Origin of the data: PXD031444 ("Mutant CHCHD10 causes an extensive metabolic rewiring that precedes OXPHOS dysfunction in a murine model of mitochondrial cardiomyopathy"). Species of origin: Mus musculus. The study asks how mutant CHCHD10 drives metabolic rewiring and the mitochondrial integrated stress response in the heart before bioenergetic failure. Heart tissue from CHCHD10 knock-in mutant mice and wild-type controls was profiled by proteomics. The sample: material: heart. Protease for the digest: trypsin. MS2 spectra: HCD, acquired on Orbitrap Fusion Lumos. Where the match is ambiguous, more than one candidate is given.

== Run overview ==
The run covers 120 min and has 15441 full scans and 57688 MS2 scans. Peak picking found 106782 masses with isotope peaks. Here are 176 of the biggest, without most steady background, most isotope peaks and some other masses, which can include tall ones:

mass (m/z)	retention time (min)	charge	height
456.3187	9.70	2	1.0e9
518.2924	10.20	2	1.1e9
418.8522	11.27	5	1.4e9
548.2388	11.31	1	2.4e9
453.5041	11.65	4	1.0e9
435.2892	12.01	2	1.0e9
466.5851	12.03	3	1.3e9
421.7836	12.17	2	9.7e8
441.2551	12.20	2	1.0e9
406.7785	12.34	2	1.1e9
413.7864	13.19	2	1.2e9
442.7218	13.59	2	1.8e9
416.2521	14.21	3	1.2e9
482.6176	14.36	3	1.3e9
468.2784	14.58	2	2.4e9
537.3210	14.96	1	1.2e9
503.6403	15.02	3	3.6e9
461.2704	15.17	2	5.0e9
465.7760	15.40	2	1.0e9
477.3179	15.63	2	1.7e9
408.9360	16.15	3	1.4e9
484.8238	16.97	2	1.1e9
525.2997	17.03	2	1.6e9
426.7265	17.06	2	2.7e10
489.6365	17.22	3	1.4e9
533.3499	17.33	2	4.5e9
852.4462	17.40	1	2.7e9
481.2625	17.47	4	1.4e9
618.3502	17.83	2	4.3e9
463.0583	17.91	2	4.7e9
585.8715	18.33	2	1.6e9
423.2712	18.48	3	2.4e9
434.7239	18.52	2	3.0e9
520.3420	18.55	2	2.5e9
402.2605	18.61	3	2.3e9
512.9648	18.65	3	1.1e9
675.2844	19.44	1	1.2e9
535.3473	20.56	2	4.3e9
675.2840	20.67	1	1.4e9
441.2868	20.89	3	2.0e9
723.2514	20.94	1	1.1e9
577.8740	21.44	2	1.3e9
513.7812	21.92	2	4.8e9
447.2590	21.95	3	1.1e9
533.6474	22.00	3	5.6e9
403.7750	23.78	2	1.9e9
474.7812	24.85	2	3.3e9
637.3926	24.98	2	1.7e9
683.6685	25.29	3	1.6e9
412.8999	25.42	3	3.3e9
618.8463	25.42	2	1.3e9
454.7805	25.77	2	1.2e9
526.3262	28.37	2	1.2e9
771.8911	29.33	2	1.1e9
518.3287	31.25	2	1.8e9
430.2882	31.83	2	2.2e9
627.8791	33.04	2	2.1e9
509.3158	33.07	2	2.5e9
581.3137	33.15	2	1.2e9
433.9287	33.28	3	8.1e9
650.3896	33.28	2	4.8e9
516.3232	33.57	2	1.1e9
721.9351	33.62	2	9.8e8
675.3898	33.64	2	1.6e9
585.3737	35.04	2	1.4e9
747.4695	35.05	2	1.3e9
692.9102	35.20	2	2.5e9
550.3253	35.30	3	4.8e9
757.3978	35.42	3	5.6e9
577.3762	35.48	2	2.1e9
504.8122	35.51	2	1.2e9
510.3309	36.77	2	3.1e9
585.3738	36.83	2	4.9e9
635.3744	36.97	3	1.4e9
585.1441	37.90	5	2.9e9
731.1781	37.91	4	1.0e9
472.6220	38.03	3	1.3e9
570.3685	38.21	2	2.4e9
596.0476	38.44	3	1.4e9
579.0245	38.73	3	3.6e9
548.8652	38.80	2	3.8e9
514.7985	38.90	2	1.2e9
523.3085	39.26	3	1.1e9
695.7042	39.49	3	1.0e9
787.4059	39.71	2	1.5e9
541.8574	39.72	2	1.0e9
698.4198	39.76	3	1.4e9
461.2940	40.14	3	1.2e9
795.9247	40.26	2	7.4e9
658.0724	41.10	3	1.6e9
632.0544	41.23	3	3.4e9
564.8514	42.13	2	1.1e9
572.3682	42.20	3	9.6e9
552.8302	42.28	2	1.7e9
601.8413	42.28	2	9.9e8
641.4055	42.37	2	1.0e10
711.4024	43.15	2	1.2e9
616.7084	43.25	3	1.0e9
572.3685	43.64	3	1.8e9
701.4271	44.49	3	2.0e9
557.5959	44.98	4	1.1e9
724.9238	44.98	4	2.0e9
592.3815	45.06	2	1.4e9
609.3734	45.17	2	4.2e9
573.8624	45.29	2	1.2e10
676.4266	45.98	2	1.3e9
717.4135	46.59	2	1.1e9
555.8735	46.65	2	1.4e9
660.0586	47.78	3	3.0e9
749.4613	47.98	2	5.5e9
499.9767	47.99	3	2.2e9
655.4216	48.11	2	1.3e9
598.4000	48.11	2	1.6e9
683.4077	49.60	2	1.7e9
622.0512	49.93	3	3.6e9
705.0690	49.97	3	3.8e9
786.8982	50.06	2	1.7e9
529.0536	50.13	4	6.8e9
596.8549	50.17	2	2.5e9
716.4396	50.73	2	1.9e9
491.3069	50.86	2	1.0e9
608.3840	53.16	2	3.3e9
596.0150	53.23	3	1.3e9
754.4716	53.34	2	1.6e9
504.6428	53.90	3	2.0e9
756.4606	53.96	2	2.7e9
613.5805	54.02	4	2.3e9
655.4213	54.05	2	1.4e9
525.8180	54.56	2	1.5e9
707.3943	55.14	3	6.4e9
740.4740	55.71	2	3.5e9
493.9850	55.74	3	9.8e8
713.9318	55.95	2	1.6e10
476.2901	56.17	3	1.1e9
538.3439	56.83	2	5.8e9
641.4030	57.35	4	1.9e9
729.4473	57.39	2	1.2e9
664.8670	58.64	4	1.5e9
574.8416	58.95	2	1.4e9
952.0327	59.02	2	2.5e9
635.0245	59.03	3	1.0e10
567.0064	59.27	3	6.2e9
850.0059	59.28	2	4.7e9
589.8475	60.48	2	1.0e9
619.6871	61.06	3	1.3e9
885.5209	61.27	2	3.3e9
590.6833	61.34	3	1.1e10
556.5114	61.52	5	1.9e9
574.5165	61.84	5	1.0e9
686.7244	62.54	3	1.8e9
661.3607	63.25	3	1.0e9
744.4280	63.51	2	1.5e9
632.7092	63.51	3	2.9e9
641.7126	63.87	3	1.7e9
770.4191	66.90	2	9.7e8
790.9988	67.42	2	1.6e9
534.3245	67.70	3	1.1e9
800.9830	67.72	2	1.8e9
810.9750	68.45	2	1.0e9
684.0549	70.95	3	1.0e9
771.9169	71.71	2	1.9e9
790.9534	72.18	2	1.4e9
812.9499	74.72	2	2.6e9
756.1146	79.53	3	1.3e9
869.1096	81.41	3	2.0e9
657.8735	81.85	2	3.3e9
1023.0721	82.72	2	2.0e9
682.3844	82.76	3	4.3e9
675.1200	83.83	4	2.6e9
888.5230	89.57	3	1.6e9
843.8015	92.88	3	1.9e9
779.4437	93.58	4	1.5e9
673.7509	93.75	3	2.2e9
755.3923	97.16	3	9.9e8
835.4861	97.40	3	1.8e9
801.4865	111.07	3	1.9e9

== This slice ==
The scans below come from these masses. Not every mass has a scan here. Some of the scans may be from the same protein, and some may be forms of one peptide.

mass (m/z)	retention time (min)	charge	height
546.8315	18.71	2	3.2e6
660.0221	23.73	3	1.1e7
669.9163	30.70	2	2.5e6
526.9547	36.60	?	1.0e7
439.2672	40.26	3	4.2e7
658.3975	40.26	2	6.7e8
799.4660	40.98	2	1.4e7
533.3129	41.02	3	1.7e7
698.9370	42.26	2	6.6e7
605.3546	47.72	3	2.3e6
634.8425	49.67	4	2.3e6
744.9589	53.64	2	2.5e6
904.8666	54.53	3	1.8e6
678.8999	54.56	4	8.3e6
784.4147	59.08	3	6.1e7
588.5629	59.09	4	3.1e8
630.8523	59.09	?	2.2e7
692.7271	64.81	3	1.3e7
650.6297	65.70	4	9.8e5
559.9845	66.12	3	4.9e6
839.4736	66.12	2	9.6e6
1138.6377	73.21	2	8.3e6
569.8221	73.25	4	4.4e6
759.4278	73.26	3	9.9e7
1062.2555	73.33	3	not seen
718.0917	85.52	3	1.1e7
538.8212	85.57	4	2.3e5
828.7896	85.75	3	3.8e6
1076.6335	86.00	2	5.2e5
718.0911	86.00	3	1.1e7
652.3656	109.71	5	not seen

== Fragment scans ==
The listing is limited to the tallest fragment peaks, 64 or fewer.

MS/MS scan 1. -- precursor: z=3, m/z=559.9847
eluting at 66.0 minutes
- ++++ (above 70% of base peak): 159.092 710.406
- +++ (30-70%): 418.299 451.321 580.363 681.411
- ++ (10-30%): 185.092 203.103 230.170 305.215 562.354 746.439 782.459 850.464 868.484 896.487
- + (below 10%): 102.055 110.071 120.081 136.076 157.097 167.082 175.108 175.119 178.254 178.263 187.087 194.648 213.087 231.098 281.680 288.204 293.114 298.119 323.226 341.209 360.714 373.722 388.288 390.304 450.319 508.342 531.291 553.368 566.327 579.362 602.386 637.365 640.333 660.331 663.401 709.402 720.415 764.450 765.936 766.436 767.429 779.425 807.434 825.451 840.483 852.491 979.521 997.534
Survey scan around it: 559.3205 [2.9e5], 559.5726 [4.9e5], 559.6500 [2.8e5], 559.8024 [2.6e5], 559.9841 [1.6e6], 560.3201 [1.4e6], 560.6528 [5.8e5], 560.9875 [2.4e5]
Matched peaks: 451.321 = y1 +K[TMTpro], 580.363 = y2 +E, 681.411 = y3 +T, 341.209 = y3²⁺, 782.459 = y4 +T, 418.299 = b1 +[TMTpro]-L, 710.406 = b3 +YE, 896.487 = b4 +W, 997.534 = b5 +T, 562.354 = y2-H2O, 281.680 = y2-H2O²⁺, 663.401 = y3-H2O, 764.450 = y4-H2O, 979.521 = b5-H2O, 390.304 = a1, 553.368 = a2, 868.484 = a4, 175.108 = internal TT-CO, 185.092 = internal TT-H2O, 203.103 = internal TT, 213.087 = internal TE-H2O, 231.098 = internal TE, 293.114 = internal YE, 102.055 = immonium E, 136.076 = immonium Y, 159.092 = immonium W, 305.215 = intact tag
Interpretation: [TMTpro]-LYEWTTEK[TMTpro]
Confidence in the match: 0.99

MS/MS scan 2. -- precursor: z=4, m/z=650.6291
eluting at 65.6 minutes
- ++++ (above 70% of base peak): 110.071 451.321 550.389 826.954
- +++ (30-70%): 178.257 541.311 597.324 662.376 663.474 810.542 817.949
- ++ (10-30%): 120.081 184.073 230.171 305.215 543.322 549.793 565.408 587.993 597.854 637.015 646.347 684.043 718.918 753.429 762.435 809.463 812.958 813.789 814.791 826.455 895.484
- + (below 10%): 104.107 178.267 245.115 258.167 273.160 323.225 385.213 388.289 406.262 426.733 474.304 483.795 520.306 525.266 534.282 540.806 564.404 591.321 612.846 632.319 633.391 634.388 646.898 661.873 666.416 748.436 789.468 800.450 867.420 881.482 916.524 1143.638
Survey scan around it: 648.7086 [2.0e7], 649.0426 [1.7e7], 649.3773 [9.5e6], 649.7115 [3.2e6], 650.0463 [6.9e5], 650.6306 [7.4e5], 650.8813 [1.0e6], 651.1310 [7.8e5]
Matched peaks: 451.321 = y1 +K[TMTpro], 550.389 = y2 +V, 663.474 = y3 +L, 810.542 = y4 +F, 474.304 = y5²⁺ +H, 534.282 = b2 +[TMTpro]-ND, 483.795 = b3²⁺ +K[TMTpro], 541.311 = b4²⁺ +D, 597.854 = b5²⁺ +I, 662.376 = b6²⁺ +E, 718.918 = b7²⁺ +L, 762.435 = b8²⁺ +S, 826.954 = b9²⁺ +E, 895.484 = b10²⁺ +H, 597.324 = b10³⁺, 646.347 = b11³⁺ +F, 684.043 = b12³⁺ +L, 753.429 = b8-H2O²⁺, 817.949 = b9-H2O²⁺, 110.071 = immonium H, 120.081 = immonium F, 305.215 = intact tag
Interpretation: [TMTpro]-NDK[TMTpro]DIELSEHFLVK[TMTpro]
Confidence in the match: 0.99

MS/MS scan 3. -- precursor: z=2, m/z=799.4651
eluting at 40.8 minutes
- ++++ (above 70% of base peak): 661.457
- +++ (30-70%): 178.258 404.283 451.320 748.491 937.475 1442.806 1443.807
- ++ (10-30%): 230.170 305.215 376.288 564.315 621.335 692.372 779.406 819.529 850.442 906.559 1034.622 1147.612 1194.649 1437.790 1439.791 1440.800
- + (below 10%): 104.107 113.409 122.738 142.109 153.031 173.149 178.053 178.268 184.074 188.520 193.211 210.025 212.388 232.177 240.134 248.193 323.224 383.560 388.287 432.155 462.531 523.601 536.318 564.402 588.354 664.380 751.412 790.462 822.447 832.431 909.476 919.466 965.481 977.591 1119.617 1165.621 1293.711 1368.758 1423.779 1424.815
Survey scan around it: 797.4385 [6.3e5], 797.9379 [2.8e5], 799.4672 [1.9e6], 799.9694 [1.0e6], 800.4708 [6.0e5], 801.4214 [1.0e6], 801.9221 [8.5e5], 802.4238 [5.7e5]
Matched peaks: 451.320 = y1 +K[TMTpro], 564.402 = y2 +L, 661.457 = y3 +P, 748.491 = y4 +S, 819.529 = y5 +A, 906.559 = y6 +S, 977.591 = y7 +A, 1034.622 = y8 +G, 1194.649 = y9 +C[Carbamidomethyl], 404.283 = b1 +[TMTpro]-V, 564.315 = b2 +C[Carbamidomethyl], 621.335 = b3 +G, 692.372 = b4 +A, 779.406 = b5 +S, 850.442 = b6 +A, 937.475 = b7 +S, 1147.612 = b9 +PL, 832.431 = b6-H2O, 919.466 = b7-H2O, 376.288 = a1, 536.318 = a2, 664.380 = a4, 751.412 = a5, 822.447 = a6, 909.476 = a7, 1119.617 = a9, 790.462 = prec-H2O²⁺, 305.215 = intact tag
Interpretation: [TMTpro]-VC[Carbamidomethyl]GASASPLK[TMTpro]
Confidence in the match: 0.99

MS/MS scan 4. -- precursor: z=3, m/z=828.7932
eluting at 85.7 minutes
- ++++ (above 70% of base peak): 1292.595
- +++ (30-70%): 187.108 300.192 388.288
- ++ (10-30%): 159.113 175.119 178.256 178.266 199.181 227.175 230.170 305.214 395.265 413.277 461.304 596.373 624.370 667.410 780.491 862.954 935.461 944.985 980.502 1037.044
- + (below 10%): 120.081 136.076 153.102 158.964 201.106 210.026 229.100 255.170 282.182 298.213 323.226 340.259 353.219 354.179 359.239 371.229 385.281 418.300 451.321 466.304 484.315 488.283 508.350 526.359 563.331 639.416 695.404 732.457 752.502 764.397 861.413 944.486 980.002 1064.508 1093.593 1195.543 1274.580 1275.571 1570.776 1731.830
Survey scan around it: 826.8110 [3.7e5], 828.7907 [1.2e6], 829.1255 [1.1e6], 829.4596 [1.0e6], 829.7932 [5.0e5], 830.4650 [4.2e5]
Matched peaks: 175.119 = y1 +R, 359.239 = y3 +IA, 488.283 = y4 +E, 764.397 = y6 +FE, 935.461 = y8 +GN, 1064.508 = y9 +E, 1195.543 = y10 +M, 1292.595 = y11 +P, 862.954 = y12²⁺ +K[TMTpro], 944.486 = y13²⁺ +Y, 980.002 = y14²⁺ +A, 187.108 = b2 +SV, 300.192 = b3 +L, 413.277 = b4 +L, 526.359 = b5 +L, 861.413 = y7-NH3, 1274.580 = y11-H2O, 1275.571 = y11-NH3, 282.182 = b3-H2O, 395.265 = b4-H2O, 508.350 = b5-H2O, 159.113 = a2, 385.281 = a4, 199.181 = internal LL-CO, 201.106 = internal PM-CO, 227.175 = internal LL, 229.100 = internal PM, 298.213 = internal LLA, 340.259 = internal LLL, 596.373 = internal YK[TMTpro], 667.410 = internal AYK[TMTpro], 780.491 = internal LAYK[TMTpro], 120.081 = immonium F, 136.076 = immonium Y, 305.214 = intact tag, 944.985 = y13²⁺ 13C, 980.502 = y14²⁺ 13C
Interpretation: SVLLLAYK[TMTpro]PMEGNFEEIAR
Confidence in the match: 0.99

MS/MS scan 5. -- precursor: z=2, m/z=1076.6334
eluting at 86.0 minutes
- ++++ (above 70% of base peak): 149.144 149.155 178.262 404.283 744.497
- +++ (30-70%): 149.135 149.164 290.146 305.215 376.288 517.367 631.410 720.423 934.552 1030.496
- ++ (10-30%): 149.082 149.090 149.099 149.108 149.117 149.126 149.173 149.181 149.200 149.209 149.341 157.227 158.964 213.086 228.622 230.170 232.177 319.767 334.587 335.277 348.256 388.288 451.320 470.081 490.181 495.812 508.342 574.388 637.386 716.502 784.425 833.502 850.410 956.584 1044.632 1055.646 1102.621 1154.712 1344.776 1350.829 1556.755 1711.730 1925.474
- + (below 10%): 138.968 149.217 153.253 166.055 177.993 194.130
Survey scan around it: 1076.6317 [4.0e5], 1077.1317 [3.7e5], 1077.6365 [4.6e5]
Matched peaks: 451.320 = y1 +K[TMTpro], 508.342 = y2 +G, 637.386 = y3 +E, 784.425 = y4 +M[Oxidation], 404.283 = b1 +[TMTpro]-V, 517.367 = b2 +I, 574.388 = b3 +G, 631.410 = b4 +G, 744.497 = b5 +L, 956.584 = b7 +PD, 1055.646 = b8 +V, 1154.712 = b9 +V, 720.423 = y4-CH4SO, 833.502 = y5-CH4SO, 934.552 = y6-CH4SO, 1344.776 = y10-CH4SO, 1350.829 = b11-H2O, 376.288 = a1, 716.502 = a5, 1044.632 = prec-CH4SO²⁺, 305.215 = intact tag
Interpretation: [TMTpro]-VIGGLPDVVTIM[Oxidation]EGK[TMTpro]
Confidence in the match: 0.99

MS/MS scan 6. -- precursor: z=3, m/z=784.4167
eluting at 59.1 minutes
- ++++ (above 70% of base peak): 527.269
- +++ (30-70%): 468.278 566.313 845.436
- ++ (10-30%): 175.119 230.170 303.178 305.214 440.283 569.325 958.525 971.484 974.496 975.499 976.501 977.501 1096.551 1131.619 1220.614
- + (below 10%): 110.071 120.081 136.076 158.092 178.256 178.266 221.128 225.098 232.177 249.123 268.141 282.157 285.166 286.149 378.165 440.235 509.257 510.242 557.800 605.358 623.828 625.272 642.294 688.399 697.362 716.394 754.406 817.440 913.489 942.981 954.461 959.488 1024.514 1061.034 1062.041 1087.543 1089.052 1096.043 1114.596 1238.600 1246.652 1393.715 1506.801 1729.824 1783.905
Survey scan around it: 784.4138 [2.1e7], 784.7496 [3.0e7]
Matched peaks: 175.119 = y1 +R, 303.178 = y2 +Q, 440.235 = y3 +H, 527.269 = y4 +S, 642.294 = y5 +D, 1131.619 = y7 +GK[TMTpro], 566.313 = y7²⁺, 1246.652 = y8 +D, 623.828 = y8²⁺, 1393.715 = y9 +F, 697.362 = y9²⁺, 1506.801 = y10 +I, 468.278 = b1 +[TMTpro]-Y, 569.325 = b2 +T, 716.394 = b3 +F, 845.436 = b4 +E, 958.525 = b5 +I, 1220.614 = b7 +FD, 1089.052 = b13²⁺, 158.092 = y1-NH3, 285.166 = y2-H2O, 286.149 = y2-NH3, 509.257 = y4-H2O, 510.242 = y4-NH3, 625.272 = y5-NH3, 1114.596 = y7-NH3, 557.800 = y7-NH3²⁺, 440.283 = a1, 688.399 = a3, 817.440 = a4, 221.128 = internal TF-CO, 225.098 = internal SH, 249.123 = internal TF, 378.165 = internal TFE, 605.358 = internal DGK[TMTpro], 110.071 = immonium H, 120.081 = immonium F, 136.076 = immonium Y, 305.214 = intact tag
Interpretation: [TMTpro]-YTFEIFDGK[TMTpro]DSHQR
Confidence in the match: 0.99

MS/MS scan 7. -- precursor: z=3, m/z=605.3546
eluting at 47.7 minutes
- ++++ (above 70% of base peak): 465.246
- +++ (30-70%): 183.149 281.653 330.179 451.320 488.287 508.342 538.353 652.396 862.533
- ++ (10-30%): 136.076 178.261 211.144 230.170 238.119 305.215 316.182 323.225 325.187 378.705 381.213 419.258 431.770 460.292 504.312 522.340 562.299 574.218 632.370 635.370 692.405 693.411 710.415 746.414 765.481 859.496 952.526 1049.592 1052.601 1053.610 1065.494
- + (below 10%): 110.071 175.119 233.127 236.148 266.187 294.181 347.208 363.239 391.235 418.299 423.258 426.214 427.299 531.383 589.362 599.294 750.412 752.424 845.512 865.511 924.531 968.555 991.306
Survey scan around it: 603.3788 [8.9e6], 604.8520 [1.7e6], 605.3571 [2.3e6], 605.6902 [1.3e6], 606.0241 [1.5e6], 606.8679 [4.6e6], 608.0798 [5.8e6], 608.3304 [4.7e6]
Matched peaks: 451.320 = y1 +K[TMTpro], 538.353 = y2 +S, 652.396 = y3 +N, 765.481 = y4 +L, 862.533 = y5 +P, 431.770 = y5²⁺, 465.246 = b1 +[TMTpro]-C[Carbamidomethyl], 562.299 = b2 +P, 952.526 = b6, 635.370 = y3-NH3, 845.512 = y5-NH3, 423.258 = y5-NH3²⁺, 924.531 = a6, 294.181 = internal PPV, 325.187 = internal PLN, 391.235 = internal PPPV, 488.287 = internal PPPPV, 305.215 = intact tag
Interpretation: [TMTpro]-C[Carbamidomethyl]PPPPVPLNSK[TMTpro]
Confidence in the match: 0.99

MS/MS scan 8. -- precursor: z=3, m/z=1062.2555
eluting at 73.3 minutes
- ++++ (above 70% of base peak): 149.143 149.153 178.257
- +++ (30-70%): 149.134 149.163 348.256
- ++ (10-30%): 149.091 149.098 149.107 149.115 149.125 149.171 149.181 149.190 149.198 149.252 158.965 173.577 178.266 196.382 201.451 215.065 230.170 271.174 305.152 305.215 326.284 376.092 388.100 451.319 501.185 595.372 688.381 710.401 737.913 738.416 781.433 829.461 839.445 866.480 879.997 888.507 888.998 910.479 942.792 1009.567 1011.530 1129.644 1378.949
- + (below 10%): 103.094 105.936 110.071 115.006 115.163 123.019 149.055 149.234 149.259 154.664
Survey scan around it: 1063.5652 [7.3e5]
Matched peaks: 451.319 = y1 +K[TMTpro], 595.372 = y3 +SG, 710.401 = y4 +D, 839.445 = y5 +E, 910.479 = y6 +A, 1011.530 = y7 +T, 688.381 = b6²⁺, 737.913 = b7²⁺ +V, 781.433 = b8²⁺ +S, 888.507 = b10²⁺ +LT, 829.461 = b9-NH3²⁺, 305.215 = intact tag, 738.416 = b7²⁺ 13C
Interpretation: [TMTpro]-MEQSK[TMTpro]YVSLTIQGVTAEDSGK[TMTpro] at M+1
Confidence in the match: 0.98

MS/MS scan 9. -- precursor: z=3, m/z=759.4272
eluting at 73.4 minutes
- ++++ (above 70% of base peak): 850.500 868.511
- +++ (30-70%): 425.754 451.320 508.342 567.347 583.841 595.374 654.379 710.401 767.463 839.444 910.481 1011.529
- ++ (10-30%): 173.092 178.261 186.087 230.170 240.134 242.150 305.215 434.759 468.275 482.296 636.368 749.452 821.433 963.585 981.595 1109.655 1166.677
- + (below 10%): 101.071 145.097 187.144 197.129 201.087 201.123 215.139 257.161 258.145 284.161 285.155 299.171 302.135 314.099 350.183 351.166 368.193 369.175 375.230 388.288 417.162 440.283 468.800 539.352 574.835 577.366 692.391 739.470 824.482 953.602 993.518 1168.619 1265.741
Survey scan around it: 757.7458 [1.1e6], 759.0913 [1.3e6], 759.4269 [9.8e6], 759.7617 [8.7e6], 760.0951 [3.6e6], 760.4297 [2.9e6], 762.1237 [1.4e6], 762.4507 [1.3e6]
Matched peaks: 451.320 = y1 +K[TMTpro], 508.342 = y2 +G, 595.374 = y3 +S, 710.401 = y4 +D, 839.444 = y5 +E, 910.481 = y6 +A, 1011.529 = y7 +T, 468.275 = b1 +[TMTpro]-Y, 567.347 = b2 +V, 654.379 = b3 +S, 767.463 = b4 +L, 868.511 = b5 +T, 981.595 = b6 +I, 1109.655 = b7 +Q, 1166.677 = b8 +G, 1265.741 = b9 +V, 577.366 = y3-H2O, 692.391 = y4-H2O, 821.433 = y5-H2O, 993.518 = y7-H2O, 636.368 = b3-H2O, 749.452 = b4-H2O, 850.500 = b5-H2O, 963.585 = b6-H2O, 440.283 = a1, 539.352 = a2, 739.470 = a4, 953.602 = a6, 145.097 = internal TA-CO, 173.092 = internal TA, 186.087 = internal QG, 187.144 = internal LT-CO, 197.129 = internal LT-H2O, 201.087 = internal AE, 201.123 = internal SL, 215.139 = internal LT, 240.134 = internal GVT-H2O, 242.150 = internal IQ, 258.145 = internal GVT, 285.155 = internal QGV, 299.171 = internal IQG, 302.135 = internal TAE, 417.162 = internal TAED, 101.071 = immonium Q, 305.215 = intact tag
Interpretation: [TMTpro]-YVSLTIQGVTAEDSGK[TMTpro]
Confidence in the match: 0.99

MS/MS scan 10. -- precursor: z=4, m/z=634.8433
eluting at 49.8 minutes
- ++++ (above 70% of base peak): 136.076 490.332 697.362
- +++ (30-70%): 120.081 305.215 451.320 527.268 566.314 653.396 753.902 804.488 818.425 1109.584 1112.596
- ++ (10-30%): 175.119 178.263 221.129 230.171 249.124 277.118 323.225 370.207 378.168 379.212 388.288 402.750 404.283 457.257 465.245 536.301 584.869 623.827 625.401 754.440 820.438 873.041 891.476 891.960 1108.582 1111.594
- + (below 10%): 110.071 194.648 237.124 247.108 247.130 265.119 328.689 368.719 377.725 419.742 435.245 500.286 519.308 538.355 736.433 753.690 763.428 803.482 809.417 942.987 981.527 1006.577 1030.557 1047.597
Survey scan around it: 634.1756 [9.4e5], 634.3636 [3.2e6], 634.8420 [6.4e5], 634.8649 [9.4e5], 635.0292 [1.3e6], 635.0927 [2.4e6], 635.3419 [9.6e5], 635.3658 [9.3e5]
Relative to scan 6, this peptide measures about 185.12 Da heavier. Shared peaks include scan 6's y1, y4, y7²⁺, y8²⁺ and y9²⁺. Moved by the same mass: scan 6's b1 to 653.396 (b3 here), b2 to 754.440 (b4 here), b4 to 1030.557 (b6 here).
Matched peaks: 175.119 = y1 +R, 527.268 = y4 +SHQ, 566.314 = y7²⁺ +GK[TMTpro]D, 623.827 = y8²⁺ +D, 697.362 = y9²⁺ +F, 465.245 = y9³⁺, 753.902 = y10²⁺ +I, 818.425 = y11²⁺ +E, 891.960 = y12²⁺ +F, 490.332 = b2 +GK[TMTpro], 653.396 = b3 +Y, 754.440 = b4 +T, 377.725 = b4²⁺, 1030.557 = b6 +FE, 809.417 = y11-H2O²⁺, 736.433 = b4-H2O, 368.719 = b4-H2O²⁺, 1108.582 = b14-H2O²⁺, 625.401 = a3, 221.129 = internal TF-CO, 237.124 = internal YT-CO, 247.108 = internal YT-H2O, 249.124 = internal TF, 265.119 = internal YT, 277.118 = internal FE, 378.168 = internal TFE, 110.071 = immonium H, 120.081 = immonium F, 136.076 = immonium Y, 305.215 = intact tag
Interpretation: GK[TMTpro]YTFEIFDGK[TMTpro]DSHQR
Confidence in the match: 0.99

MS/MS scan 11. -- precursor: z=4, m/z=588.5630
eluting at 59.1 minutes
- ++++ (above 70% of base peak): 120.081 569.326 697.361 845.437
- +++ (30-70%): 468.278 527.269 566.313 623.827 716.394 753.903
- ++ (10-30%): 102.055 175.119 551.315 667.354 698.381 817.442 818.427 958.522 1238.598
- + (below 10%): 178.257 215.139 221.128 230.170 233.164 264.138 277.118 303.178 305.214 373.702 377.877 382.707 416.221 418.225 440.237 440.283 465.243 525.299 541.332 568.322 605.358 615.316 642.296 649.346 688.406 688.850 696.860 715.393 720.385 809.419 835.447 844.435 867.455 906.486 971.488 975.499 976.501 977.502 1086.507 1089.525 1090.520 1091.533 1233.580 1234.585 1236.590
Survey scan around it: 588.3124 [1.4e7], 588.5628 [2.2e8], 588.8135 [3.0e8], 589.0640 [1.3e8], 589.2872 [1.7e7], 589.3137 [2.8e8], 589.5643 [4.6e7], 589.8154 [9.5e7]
Same neutral mass as scan 6, at another charge and at about the same time. Shared peaks include that scan's y1, y2, y3, y4, y5, y7²⁺, y8²⁺ and y9²⁺.
Matched peaks: 175.119 = y1 +R, 303.178 = y2 +Q, 440.237 = y3 +H, 527.269 = y4 +S, 264.138 = y4²⁺, 642.296 = y5 +D, 566.313 = y7²⁺ +GK[TMTpro], 377.877 = y7³⁺, 623.827 = y8²⁺ +D, 416.221 = y8³⁺, 697.361 = y9²⁺ +F, 465.243 = y9³⁺, 753.903 = y10²⁺ +I, 818.427 = y11²⁺ +E, 468.278 = b1 +[TMTpro]-Y, 569.326 = b2 +T, 716.394 = b3 +F, 845.437 = b4 +E, 958.522 = b5 +I, 615.316 = y8-NH3²⁺, 688.850 = y9-NH3²⁺, 809.419 = y11-H2O²⁺, 551.315 = b2-H2O, 698.381 = b3-H2O, 440.283 = a1, 541.332 = a2, 817.442 = a4, 277.118 = internal FE, 605.358 = internal DGK[TMTpro], 720.385 = internal DGK[TMTpro]D, 102.055 = immonium E, 120.081 = immonium F, 305.214 = intact tag
Interpretation: [TMTpro]-YTFEIFDGK[TMTpro]DSHQR
Confidence in the match: 0.99

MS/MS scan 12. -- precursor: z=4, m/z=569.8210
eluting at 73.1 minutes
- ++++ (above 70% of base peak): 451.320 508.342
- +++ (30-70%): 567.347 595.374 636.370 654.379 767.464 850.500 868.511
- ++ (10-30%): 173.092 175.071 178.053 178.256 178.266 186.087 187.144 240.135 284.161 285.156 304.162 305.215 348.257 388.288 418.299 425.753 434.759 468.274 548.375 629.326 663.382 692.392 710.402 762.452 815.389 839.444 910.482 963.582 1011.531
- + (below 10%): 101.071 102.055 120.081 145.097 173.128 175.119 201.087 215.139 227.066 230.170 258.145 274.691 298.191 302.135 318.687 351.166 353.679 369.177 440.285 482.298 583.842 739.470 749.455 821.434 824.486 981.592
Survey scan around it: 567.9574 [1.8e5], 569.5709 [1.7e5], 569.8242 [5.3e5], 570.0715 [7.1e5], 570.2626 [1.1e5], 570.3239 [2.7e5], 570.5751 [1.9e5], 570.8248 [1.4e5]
The same neutral mass as scan 9, at another charge and at about the same time. Shared peaks include scan 9's b6, y1, y2, y3, y4, y5, y6 and y7.
Matched peaks: 451.320 = y1 +K[TMTpro], 508.342 = y2 +G, 595.374 = y3 +S, 298.191 = y3²⁺, 710.402 = y4 +D, 839.444 = y5 +E, 910.482 = y6 +A, 1011.531 = y7 +T, 468.274 = b1 +[TMTpro]-Y, 567.347 = b2 +V, 654.379 = b3 +S, 767.464 = b4 +L, 868.511 = b5 +T, 981.592 = b6 +I, 692.392 = y4-H2O, 821.434 = y5-H2O, 636.370 = b3-H2O, 749.455 = b4-H2O, 850.500 = b5-H2O, 963.582 = b6-H2O, 440.285 = a1, 739.470 = a4, 145.097 = internal TA-CO, 173.092 = internal TA, 186.087 = internal QG, 187.144 = internal LT-CO, 201.087 = internal AE, 215.139 = internal LT, 240.135 = internal GVT-H2O, 258.145 = internal GVT, 285.156 = internal QGV, 302.135 = internal TAE, 101.071 = immonium Q, 102.055 = immonium E, 305.215 = intact tag
Interpretation: [TMTpro]-YVSLTIQGVTAEDSGK[TMTpro]
Confidence in the match: 0.99

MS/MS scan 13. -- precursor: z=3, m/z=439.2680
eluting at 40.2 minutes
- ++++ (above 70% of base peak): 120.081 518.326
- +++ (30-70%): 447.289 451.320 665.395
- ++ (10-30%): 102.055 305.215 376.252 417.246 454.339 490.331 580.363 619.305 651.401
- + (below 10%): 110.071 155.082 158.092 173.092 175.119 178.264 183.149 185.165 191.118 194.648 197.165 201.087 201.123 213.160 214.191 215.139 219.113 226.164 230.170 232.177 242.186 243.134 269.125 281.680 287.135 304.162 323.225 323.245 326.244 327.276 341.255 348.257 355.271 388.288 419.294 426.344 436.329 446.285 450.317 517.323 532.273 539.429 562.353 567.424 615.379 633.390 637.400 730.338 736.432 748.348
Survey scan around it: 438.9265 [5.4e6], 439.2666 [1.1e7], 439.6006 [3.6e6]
Matched peaks: 451.320 = y1 +K[TMTpro], 226.164 = y1²⁺, 580.363 = y2 +E, 651.401 = y3 +A, 376.252 = b1 +[TMTpro]-A, 447.289 = b2 +A, 518.326 = b3 +A, 665.395 = b4 +F, 736.432 = b5 +A, 562.353 = y2-H2O, 281.680 = y2-H2O²⁺, 633.390 = y3-H2O, 348.257 = a1, 419.294 = a2, 490.331 = a3, 637.400 = a4, 173.092 = internal AE-CO, 191.118 = internal AF-CO, 201.087 = internal AE, 219.113 = internal AF, 102.055 = immonium E, 120.081 = immonium F, 305.215 = intact tag
Interpretation: [TMTpro]-AAAFAEK[TMTpro]
Confidence in the match: 0.99

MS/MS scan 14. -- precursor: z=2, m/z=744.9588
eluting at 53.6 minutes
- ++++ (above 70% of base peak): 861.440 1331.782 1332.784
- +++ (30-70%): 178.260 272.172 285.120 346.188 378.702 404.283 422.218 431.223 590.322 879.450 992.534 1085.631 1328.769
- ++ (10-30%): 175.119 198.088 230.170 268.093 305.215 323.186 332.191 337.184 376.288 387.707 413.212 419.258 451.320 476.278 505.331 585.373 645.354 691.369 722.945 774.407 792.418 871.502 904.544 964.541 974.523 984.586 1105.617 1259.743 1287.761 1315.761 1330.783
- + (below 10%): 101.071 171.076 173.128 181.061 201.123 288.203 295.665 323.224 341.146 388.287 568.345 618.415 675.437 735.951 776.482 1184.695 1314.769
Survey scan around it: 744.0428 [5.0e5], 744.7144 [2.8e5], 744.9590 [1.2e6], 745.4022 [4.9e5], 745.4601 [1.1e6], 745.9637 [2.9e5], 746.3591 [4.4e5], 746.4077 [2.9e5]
Matched peaks: 175.119 = y1 +R, 288.203 = y2 +L, 585.373 = y5 +PTV, 871.502 = y8 +GTQ, 984.586 = y9 +L, 1085.631 = y10 +T, 404.283 = b1 +[TMTpro]-V, 505.331 = b2 +T, 618.415 = b3 +L, 675.437 = b4 +G, 776.482 = b5 +T, 904.544 = b6 +Q, 568.345 = y5-NH3, 1184.695 = b9-NH3, 376.288 = a1, 735.951 = prec-H2O²⁺, 101.071 = immonium Q, 305.215 = intact tag
Interpretation: [TMTpro]-VTLGTQPTVLR
Confidence in the match: 0.99

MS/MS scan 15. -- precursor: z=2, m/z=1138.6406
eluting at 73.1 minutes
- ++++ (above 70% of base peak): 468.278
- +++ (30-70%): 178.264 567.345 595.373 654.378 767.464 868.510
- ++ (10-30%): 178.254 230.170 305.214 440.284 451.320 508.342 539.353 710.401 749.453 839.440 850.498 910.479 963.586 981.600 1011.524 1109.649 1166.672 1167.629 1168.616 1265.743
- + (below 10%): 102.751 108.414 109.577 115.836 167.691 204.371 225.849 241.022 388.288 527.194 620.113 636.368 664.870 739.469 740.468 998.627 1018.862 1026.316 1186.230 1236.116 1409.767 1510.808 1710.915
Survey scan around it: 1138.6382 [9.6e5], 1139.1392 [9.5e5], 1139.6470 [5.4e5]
The same neutral mass as scan 9, at another charge and at about the same time. Recurring here: that scan's b9, y1, y2, y3, y4, y5, y6 and y7.
Matched peaks: 451.320 = y1 +K[TMTpro], 508.342 = y2 +G, 595.373 = y3 +S, 710.401 = y4 +D, 839.440 = y5 +E, 910.479 = y6 +A, 1011.524 = y7 +T, 468.278 = b1 +[TMTpro]-Y, 567.345 = b2 +V, 654.378 = b3 +S, 767.464 = b4 +L, 868.510 = b5 +T, 981.600 = b6 +I, 1109.649 = b7 +Q, 1166.672 = b8 +G, 1265.743 = b9 +V, 636.368 = b3-H2O, 749.453 = b4-H2O, 850.498 = b5-H2O, 963.586 = b6-H2O, 440.284 = a1, 539.353 = a2, 739.469 = a4, 305.214 = intact tag
Interpretation: [TMTpro]-YVSLTIQGVTAEDSGK[TMTpro]
Confidence in the match: 0.99

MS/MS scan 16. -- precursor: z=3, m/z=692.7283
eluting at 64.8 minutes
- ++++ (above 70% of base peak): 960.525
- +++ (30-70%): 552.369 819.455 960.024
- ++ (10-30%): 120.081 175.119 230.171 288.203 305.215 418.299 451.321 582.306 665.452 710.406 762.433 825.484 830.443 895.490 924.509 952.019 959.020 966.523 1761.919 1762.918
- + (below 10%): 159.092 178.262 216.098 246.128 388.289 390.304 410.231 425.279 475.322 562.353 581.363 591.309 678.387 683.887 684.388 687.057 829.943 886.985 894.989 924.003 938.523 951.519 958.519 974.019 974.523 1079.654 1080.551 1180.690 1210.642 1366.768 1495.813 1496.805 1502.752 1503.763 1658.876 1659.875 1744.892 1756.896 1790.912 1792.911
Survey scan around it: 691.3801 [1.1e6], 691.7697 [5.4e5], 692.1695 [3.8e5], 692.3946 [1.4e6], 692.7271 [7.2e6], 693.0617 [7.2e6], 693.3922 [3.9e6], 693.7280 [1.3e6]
Relative to scan 1, this peptide measures about 398.23 Da heavier. The peaks in common include that scan's b1 and b3. Shifted by that mass: that scan's y4 to 1180.690 (y7 here).
Matched peaks: 175.119 = y1 +R, 288.203 = y2 +L, 425.279 = y4²⁺ +K[TMTpro]E, 1180.690 = y7 +TTE, 1366.768 = y8 +W, 683.887 = y8²⁺, 1495.813 = y9 +E, 1658.876 = y10 +Y, 829.943 = y10²⁺, 418.299 = b1 +[TMTpro]-L, 581.363 = b2 +Y, 710.406 = b3 +E, 894.989 = b9²⁺, 390.304 = a1, 687.057 = prec-NH3³⁺, 159.092 = immonium W, 305.215 = intact tag, 830.443 = y10²⁺ 13C, 895.490 = b9²⁺ 13C, 1496.805 = y9 13C, 1659.875 = y10 13C
Interpretation: [TMTpro]-LYEWTTEK[TMTpro]ELR
Confidence in the match: 0.99

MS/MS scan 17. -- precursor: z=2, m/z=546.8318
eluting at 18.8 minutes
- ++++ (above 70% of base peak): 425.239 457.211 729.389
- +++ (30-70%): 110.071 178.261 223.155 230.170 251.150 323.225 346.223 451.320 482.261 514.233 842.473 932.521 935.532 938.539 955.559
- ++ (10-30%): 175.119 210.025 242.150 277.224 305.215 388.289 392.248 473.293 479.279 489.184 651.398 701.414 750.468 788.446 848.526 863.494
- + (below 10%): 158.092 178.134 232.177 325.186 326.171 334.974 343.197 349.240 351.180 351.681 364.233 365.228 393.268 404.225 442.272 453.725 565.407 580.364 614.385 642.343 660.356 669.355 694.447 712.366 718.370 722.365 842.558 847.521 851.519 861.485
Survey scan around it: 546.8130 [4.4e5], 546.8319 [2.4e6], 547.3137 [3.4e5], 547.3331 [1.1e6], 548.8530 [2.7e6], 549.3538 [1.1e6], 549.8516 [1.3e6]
Matched peaks: 451.320 = y1 +K[TMTpro], 580.364 = y2 +E, 651.398 = y3 +A, 750.468 = y4 +V, 851.519 = y5 +T, 242.150 = b2 +LQ, 343.197 = b3 +T, 442.272 = b4 +V, 642.343 = b6 +AE, 325.186 = b3-H2O, 326.171 = b3-NH3, 425.239 = b4-NH3, 305.215 = intact tag
Interpretation: LQTVAEK[TMTpro]
Confidence in the match: 0.98

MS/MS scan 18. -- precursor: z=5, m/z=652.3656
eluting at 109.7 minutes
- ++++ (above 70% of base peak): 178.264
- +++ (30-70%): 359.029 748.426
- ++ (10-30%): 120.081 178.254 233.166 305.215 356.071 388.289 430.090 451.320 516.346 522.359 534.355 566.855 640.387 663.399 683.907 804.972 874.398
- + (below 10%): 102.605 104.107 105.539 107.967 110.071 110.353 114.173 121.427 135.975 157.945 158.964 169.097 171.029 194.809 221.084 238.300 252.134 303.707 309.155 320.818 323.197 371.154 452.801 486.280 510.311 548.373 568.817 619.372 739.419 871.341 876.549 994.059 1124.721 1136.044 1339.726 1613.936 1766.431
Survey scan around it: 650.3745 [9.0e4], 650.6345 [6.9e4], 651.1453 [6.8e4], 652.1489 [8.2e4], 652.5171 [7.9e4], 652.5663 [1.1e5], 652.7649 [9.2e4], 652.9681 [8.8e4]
Matched peaks: 451.320 = y1 +K[TMTpro], 548.373 = y2 +P, 452.801 = y5²⁺ +ISR, 510.311 = y6²⁺ +D, 566.855 = y7²⁺ +L, 640.387 = y8²⁺ +F, 683.907 = y9²⁺ +S, 748.426 = y10²⁺ +E, 804.972 = y11²⁺ +I, 534.355 = b2 +K[TMTpro]T, 663.399 = b3 +E, 568.817 = b8²⁺, 739.419 = y10-H2O²⁺, 516.346 = b2-H2O, 323.197 = b3-H2O²⁺, 486.280 = b7-H2O²⁺, 120.081 = immonium F, 305.215 = intact tag
Interpretation: K[TMTpro]TEPATGFIDGDLIESFLDISRPK[TMTpro]
Confidence in the match: 0.95

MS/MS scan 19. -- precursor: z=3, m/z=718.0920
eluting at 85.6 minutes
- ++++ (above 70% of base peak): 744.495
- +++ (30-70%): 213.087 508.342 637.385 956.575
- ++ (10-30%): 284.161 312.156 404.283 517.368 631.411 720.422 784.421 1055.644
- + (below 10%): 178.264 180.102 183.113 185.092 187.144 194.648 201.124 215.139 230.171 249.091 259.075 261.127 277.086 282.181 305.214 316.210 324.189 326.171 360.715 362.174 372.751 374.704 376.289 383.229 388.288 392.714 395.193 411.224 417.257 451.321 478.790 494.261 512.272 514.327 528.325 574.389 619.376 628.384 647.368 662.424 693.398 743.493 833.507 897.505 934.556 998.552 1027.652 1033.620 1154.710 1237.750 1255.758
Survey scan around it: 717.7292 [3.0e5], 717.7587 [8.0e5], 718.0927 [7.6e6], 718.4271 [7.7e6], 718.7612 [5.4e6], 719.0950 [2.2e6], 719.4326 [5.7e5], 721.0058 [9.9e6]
The same neutral mass as scan 5, in a different charge state and at about the same time. The peaks in common include scan 5's b5, b7, b8, b9, y1, y2, y3 and y4.
Matched peaks: 451.321 = y1 +K[TMTpro], 508.342 = y2 +G, 637.385 = y3 +E, 784.421 = y4 +M[Oxidation], 392.714 = y4²⁺, 897.505 = y5 +I, 998.552 = y6 +T, 404.283 = b1 +[TMTpro]-V, 517.368 = b2 +I, 574.389 = b3 +G, 631.411 = b4 +G, 744.495 = b5 +L, 956.575 = b7 +PD, 1055.644 = b8 +V, 1154.710 = b9 +V, 1255.758 = b10 +T, 619.376 = y3-H2O, 720.422 = y4-CH4SO, 360.715 = y4-CH4SO²⁺, 833.507 = y5-CH4SO, 934.556 = y6-CH4SO, 1033.620 = y7-CH4SO, 1237.750 = b10-H2O, 376.289 = a1, 1027.652 = a8, 183.113 = internal VT-H2O, 185.092 = internal PD-CO, 187.144 = internal TI-CO, 201.124 = internal VT, 213.087 = internal PD, 215.139 = internal TI, 249.091 = internal M[Oxidation]E-CO, 259.075 = internal M[Oxidation]E-H2O, 261.127 = internal IM[Oxidation], 277.086 = internal M[Oxidation]E, 312.156 = internal PDV, 326.171 = internal LPD, 362.174 = internal TIM[Oxidation], 411.224 = internal PDVV, 512.272 = internal PDVVT, 305.214 = intact tag
Interpretation: [TMTpro]-VIGGLPDVVTIM[Oxidation]EGK[TMTpro]
Confidence in the match: 0.99

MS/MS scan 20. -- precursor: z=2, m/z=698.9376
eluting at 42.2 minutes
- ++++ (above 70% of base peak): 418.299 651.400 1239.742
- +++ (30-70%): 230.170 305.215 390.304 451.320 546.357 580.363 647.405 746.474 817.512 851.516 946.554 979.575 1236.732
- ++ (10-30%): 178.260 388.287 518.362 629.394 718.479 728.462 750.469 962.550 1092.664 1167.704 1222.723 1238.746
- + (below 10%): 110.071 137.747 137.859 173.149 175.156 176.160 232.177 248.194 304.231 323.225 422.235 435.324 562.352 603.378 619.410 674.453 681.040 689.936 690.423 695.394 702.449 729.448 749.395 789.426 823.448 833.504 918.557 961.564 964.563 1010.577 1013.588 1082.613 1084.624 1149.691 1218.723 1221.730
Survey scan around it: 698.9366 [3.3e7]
Compared with scan 17, the neutral mass is about 304.21 Da heavier. Recurring here: scan 17's y1, y2, y3, y4 and y5. Moved by the same mass: that scan's b2 to 546.357, b3 to 647.405, b4 to 746.474, b6 to 946.554.
Matched peaks: 451.320 = y1 +K[TMTpro], 580.363 = y2 +E, 651.400 = y3 +A, 750.469 = y4 +V, 851.516 = y5 +T, 979.575 = y6 +Q, 418.299 = b1 +[TMTpro]-L, 546.357 = b2 +Q, 647.405 = b3 +T, 746.474 = b4 +V, 817.512 = b5 +A, 946.554 = b6 +E, 562.352 = y2-H2O, 833.504 = y5-H2O, 961.564 = y6-H2O, 962.550 = y6-NH3, 629.394 = b3-H2O, 728.462 = b4-H2O, 729.448 = b4-NH3, 390.304 = a1, 518.362 = a2, 619.410 = a3, 718.479 = a4, 918.557 = a6, 689.936 = prec-H2O²⁺, 690.423 = prec-NH3²⁺, 305.215 = intact tag
Interpretation: [TMTpro]-LQTVAEK[TMTpro]
Confidence in the match: 0.99

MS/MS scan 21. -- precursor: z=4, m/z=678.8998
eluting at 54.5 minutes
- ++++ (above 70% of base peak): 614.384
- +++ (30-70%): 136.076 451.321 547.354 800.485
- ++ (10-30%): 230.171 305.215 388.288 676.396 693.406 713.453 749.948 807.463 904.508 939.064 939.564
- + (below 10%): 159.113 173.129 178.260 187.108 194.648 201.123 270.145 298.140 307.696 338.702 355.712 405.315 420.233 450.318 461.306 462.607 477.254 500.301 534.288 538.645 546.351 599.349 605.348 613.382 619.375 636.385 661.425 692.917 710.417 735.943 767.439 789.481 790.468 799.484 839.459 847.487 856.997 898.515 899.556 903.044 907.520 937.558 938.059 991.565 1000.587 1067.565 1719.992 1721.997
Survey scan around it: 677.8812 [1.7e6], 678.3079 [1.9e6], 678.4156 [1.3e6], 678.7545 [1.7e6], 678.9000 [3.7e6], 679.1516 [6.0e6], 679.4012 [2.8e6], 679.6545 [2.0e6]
Matched peaks: 451.321 = y1 +K[TMTpro], 614.384 = y2 +Y, 307.696 = y2²⁺, 713.453 = y3 +V, 800.485 = y4 +S, 899.556 = y5 +V, 547.354 = b2 +NK[TMTpro], 710.417 = b3 +Y, 355.712 = b3²⁺, 767.439 = b4 +G, 477.254 = b6²⁺ +GE, 693.406 = b7²⁺ +K[TMTpro], 462.607 = b7³⁺, 749.948 = b8²⁺ +I, 500.301 = b8³⁺, 807.463 = b9²⁺ +D, 538.645 = b9³⁺, 856.997 = b10²⁺ +V, 907.520 = b11²⁺ +T, 605.348 = b11³⁺, 898.515 = b11-H2O²⁺, 991.565 = b13-H2O²⁺, 159.113 = internal VS-CO, 173.129 = internal VT-CO, 187.108 = internal VS, 201.123 = internal VT, 619.375 = internal GEK[TMTpro], 661.425 = internal K[TMTpro]ID, 676.396 = internal GGEK[TMTpro], 790.468 = internal EK[TMTpro]ID, 136.076 = immonium Y, 305.215 = intact tag
Interpretation: NK[TMTpro]YGGEK[TMTpro]IDVTVSVYK[TMTpro]
Confidence in the match: 0.99

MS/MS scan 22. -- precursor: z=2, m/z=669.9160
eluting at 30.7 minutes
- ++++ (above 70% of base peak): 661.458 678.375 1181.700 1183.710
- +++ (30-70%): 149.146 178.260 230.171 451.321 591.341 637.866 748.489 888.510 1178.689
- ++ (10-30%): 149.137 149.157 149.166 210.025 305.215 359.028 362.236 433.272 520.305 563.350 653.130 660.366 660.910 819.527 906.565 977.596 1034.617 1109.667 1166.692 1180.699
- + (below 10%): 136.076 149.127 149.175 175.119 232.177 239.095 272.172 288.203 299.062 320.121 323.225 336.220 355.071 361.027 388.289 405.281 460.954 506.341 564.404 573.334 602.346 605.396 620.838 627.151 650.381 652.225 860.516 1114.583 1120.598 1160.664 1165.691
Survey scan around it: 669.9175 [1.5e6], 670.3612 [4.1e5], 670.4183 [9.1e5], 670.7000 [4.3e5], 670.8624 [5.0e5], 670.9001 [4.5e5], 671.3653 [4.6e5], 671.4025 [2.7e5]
Compared with scan 3, the neutral mass is about 259.10 Da lighter. The peaks in common include scan 3's y1, y2, y3, y4, y5, y6 and y7. Moved by the same mass: scan 3's b3 to 362.236 (b1 here), b4 to 433.272 (b2 here), b5 to 520.305 (b3 here), b6 to 591.341 (b4 here), b7 to 678.375 (b5 here).
Matched peaks: 451.321 = y1 +K[TMTpro], 564.404 = y2 +L, 661.458 = y3 +P, 748.489 = y4 +S, 819.527 = y5 +A, 906.565 = y6 +S, 977.596 = y7 +A, 362.236 = b1 +[TMTpro]-G, 433.272 = b2 +A, 520.305 = b3 +S, 591.341 = b4 +A, 678.375 = b5 +S, 888.510 = b7 +PL, 573.334 = b4-H2O, 660.366 = b5-H2O, 405.281 = a2, 563.350 = a4, 650.381 = a5, 860.516 = a7, 660.910 = prec-H2O²⁺, 305.215 = intact tag
Interpretation: [TMTpro]-GASASPLK[TMTpro]
Confidence in the match: 0.99

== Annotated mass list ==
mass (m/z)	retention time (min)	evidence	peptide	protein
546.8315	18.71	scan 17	LQTVAEK[TMTpro]	Ddb1
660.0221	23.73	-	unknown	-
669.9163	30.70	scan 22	[TMTpro]-GASASPLK[TMTpro]	Myom2
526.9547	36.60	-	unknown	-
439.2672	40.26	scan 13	[TMTpro]-AAAFAEK[TMTpro]	Myom2
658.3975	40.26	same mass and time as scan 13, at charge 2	[TMTpro]-AAAFAEK[TMTpro]	Myom2
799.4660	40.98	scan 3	[TMTpro]-VC[Carbamidomethyl]GASASPLK[TMTpro]	Myom2
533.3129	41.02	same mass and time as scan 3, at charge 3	[TMTpro]-VC[Carbamidomethyl]GASASPLK[TMTpro]	Myom2
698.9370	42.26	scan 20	[TMTpro]-LQTVAEK[TMTpro]	Ddb1
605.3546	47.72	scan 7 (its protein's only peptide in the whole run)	[TMTpro]-C[Carbamidomethyl]PPPPVPLNSK[TMTpro]	F13b (rests on one peptide)
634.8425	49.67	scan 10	GK[TMTpro]YTFEIFDGK[TMTpro]DSHQR	Myom2
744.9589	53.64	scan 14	[TMTpro]-VTLGTQPTVLR	Ddb1
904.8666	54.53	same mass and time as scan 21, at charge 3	NK[TMTpro]YGGEK[TMTpro]IDVTVSVYK[TMTpro]	Myom2
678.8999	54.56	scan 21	NK[TMTpro]YGGEK[TMTpro]IDVTVSVYK[TMTpro]	Myom2
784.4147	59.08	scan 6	[TMTpro]-YTFEIFDGK[TMTpro]DSHQR	Myom2
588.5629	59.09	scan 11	[TMTpro]-YTFEIFDGK[TMTpro]DSHQR	Myom2
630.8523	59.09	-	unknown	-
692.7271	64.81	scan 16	[TMTpro]-LYEWTTEK[TMTpro]ELR	Ddb1
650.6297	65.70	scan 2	[TMTpro]-NDK[TMTpro]DIELSEHFLVK[TMTpro]	Myom2
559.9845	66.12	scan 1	[TMTpro]-LYEWTTEK[TMTpro]	Ddb1
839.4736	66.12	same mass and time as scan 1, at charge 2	[TMTpro]-LYEWTTEK[TMTpro]	Ddb1
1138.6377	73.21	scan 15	[TMTpro]-YVSLTIQGVTAEDSGK[TMTpro]	Myom2
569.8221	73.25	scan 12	[TMTpro]-YVSLTIQGVTAEDSGK[TMTpro]	Myom2
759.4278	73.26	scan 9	[TMTpro]-YVSLTIQGVTAEDSGK[TMTpro]	Myom2
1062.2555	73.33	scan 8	[TMTpro]-MEQSK[TMTpro]YVSLTIQGVTAEDSGK[TMTpro] at M+1	Myom2
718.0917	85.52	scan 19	[TMTpro]-VIGGLPDVVTIM[Oxidation]EGK[TMTpro]	Myom2
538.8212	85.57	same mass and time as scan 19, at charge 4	[TMTpro]-VIGGLPDVVTIM[Oxidation]EGK[TMTpro]	Myom2
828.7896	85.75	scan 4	SVLLLAYK[TMTpro]PMEGNFEEIAR	Ddb1
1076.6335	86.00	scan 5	[TMTpro]-VIGGLPDVVTIM[Oxidation]EGK[TMTpro]	Myom2
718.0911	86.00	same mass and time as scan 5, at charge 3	[TMTpro]-VIGGLPDVVTIM[Oxidation]EGK[TMTpro]	Myom2
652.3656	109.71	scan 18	K[TMTpro]TEPATGFIDGDLIESFLDISRPK[TMTpro]	Ddb1

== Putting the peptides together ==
- Scans 1, 4, 14, 16, 17, 18 and 20: 6 peptides of DNA damage-binding protein 1 (Ddb1, Q3U1J4). These scans cover residues 629-639, 858-864, 890-900, 929-947 and 1081-1104 of its 1140 residues.
- Scans 2, 3, 5, 6, 8, 9, 10, 11, 12, 13, 15, 19, 21 and 22: 10 peptides of Myomesin 2 (Myom2, Q14BI5). These scans cover residues 1230-1239, 1299-1314, 1335-1341, 1346-1360, 1381-1415 and 1422-1437 of its 1463 residues.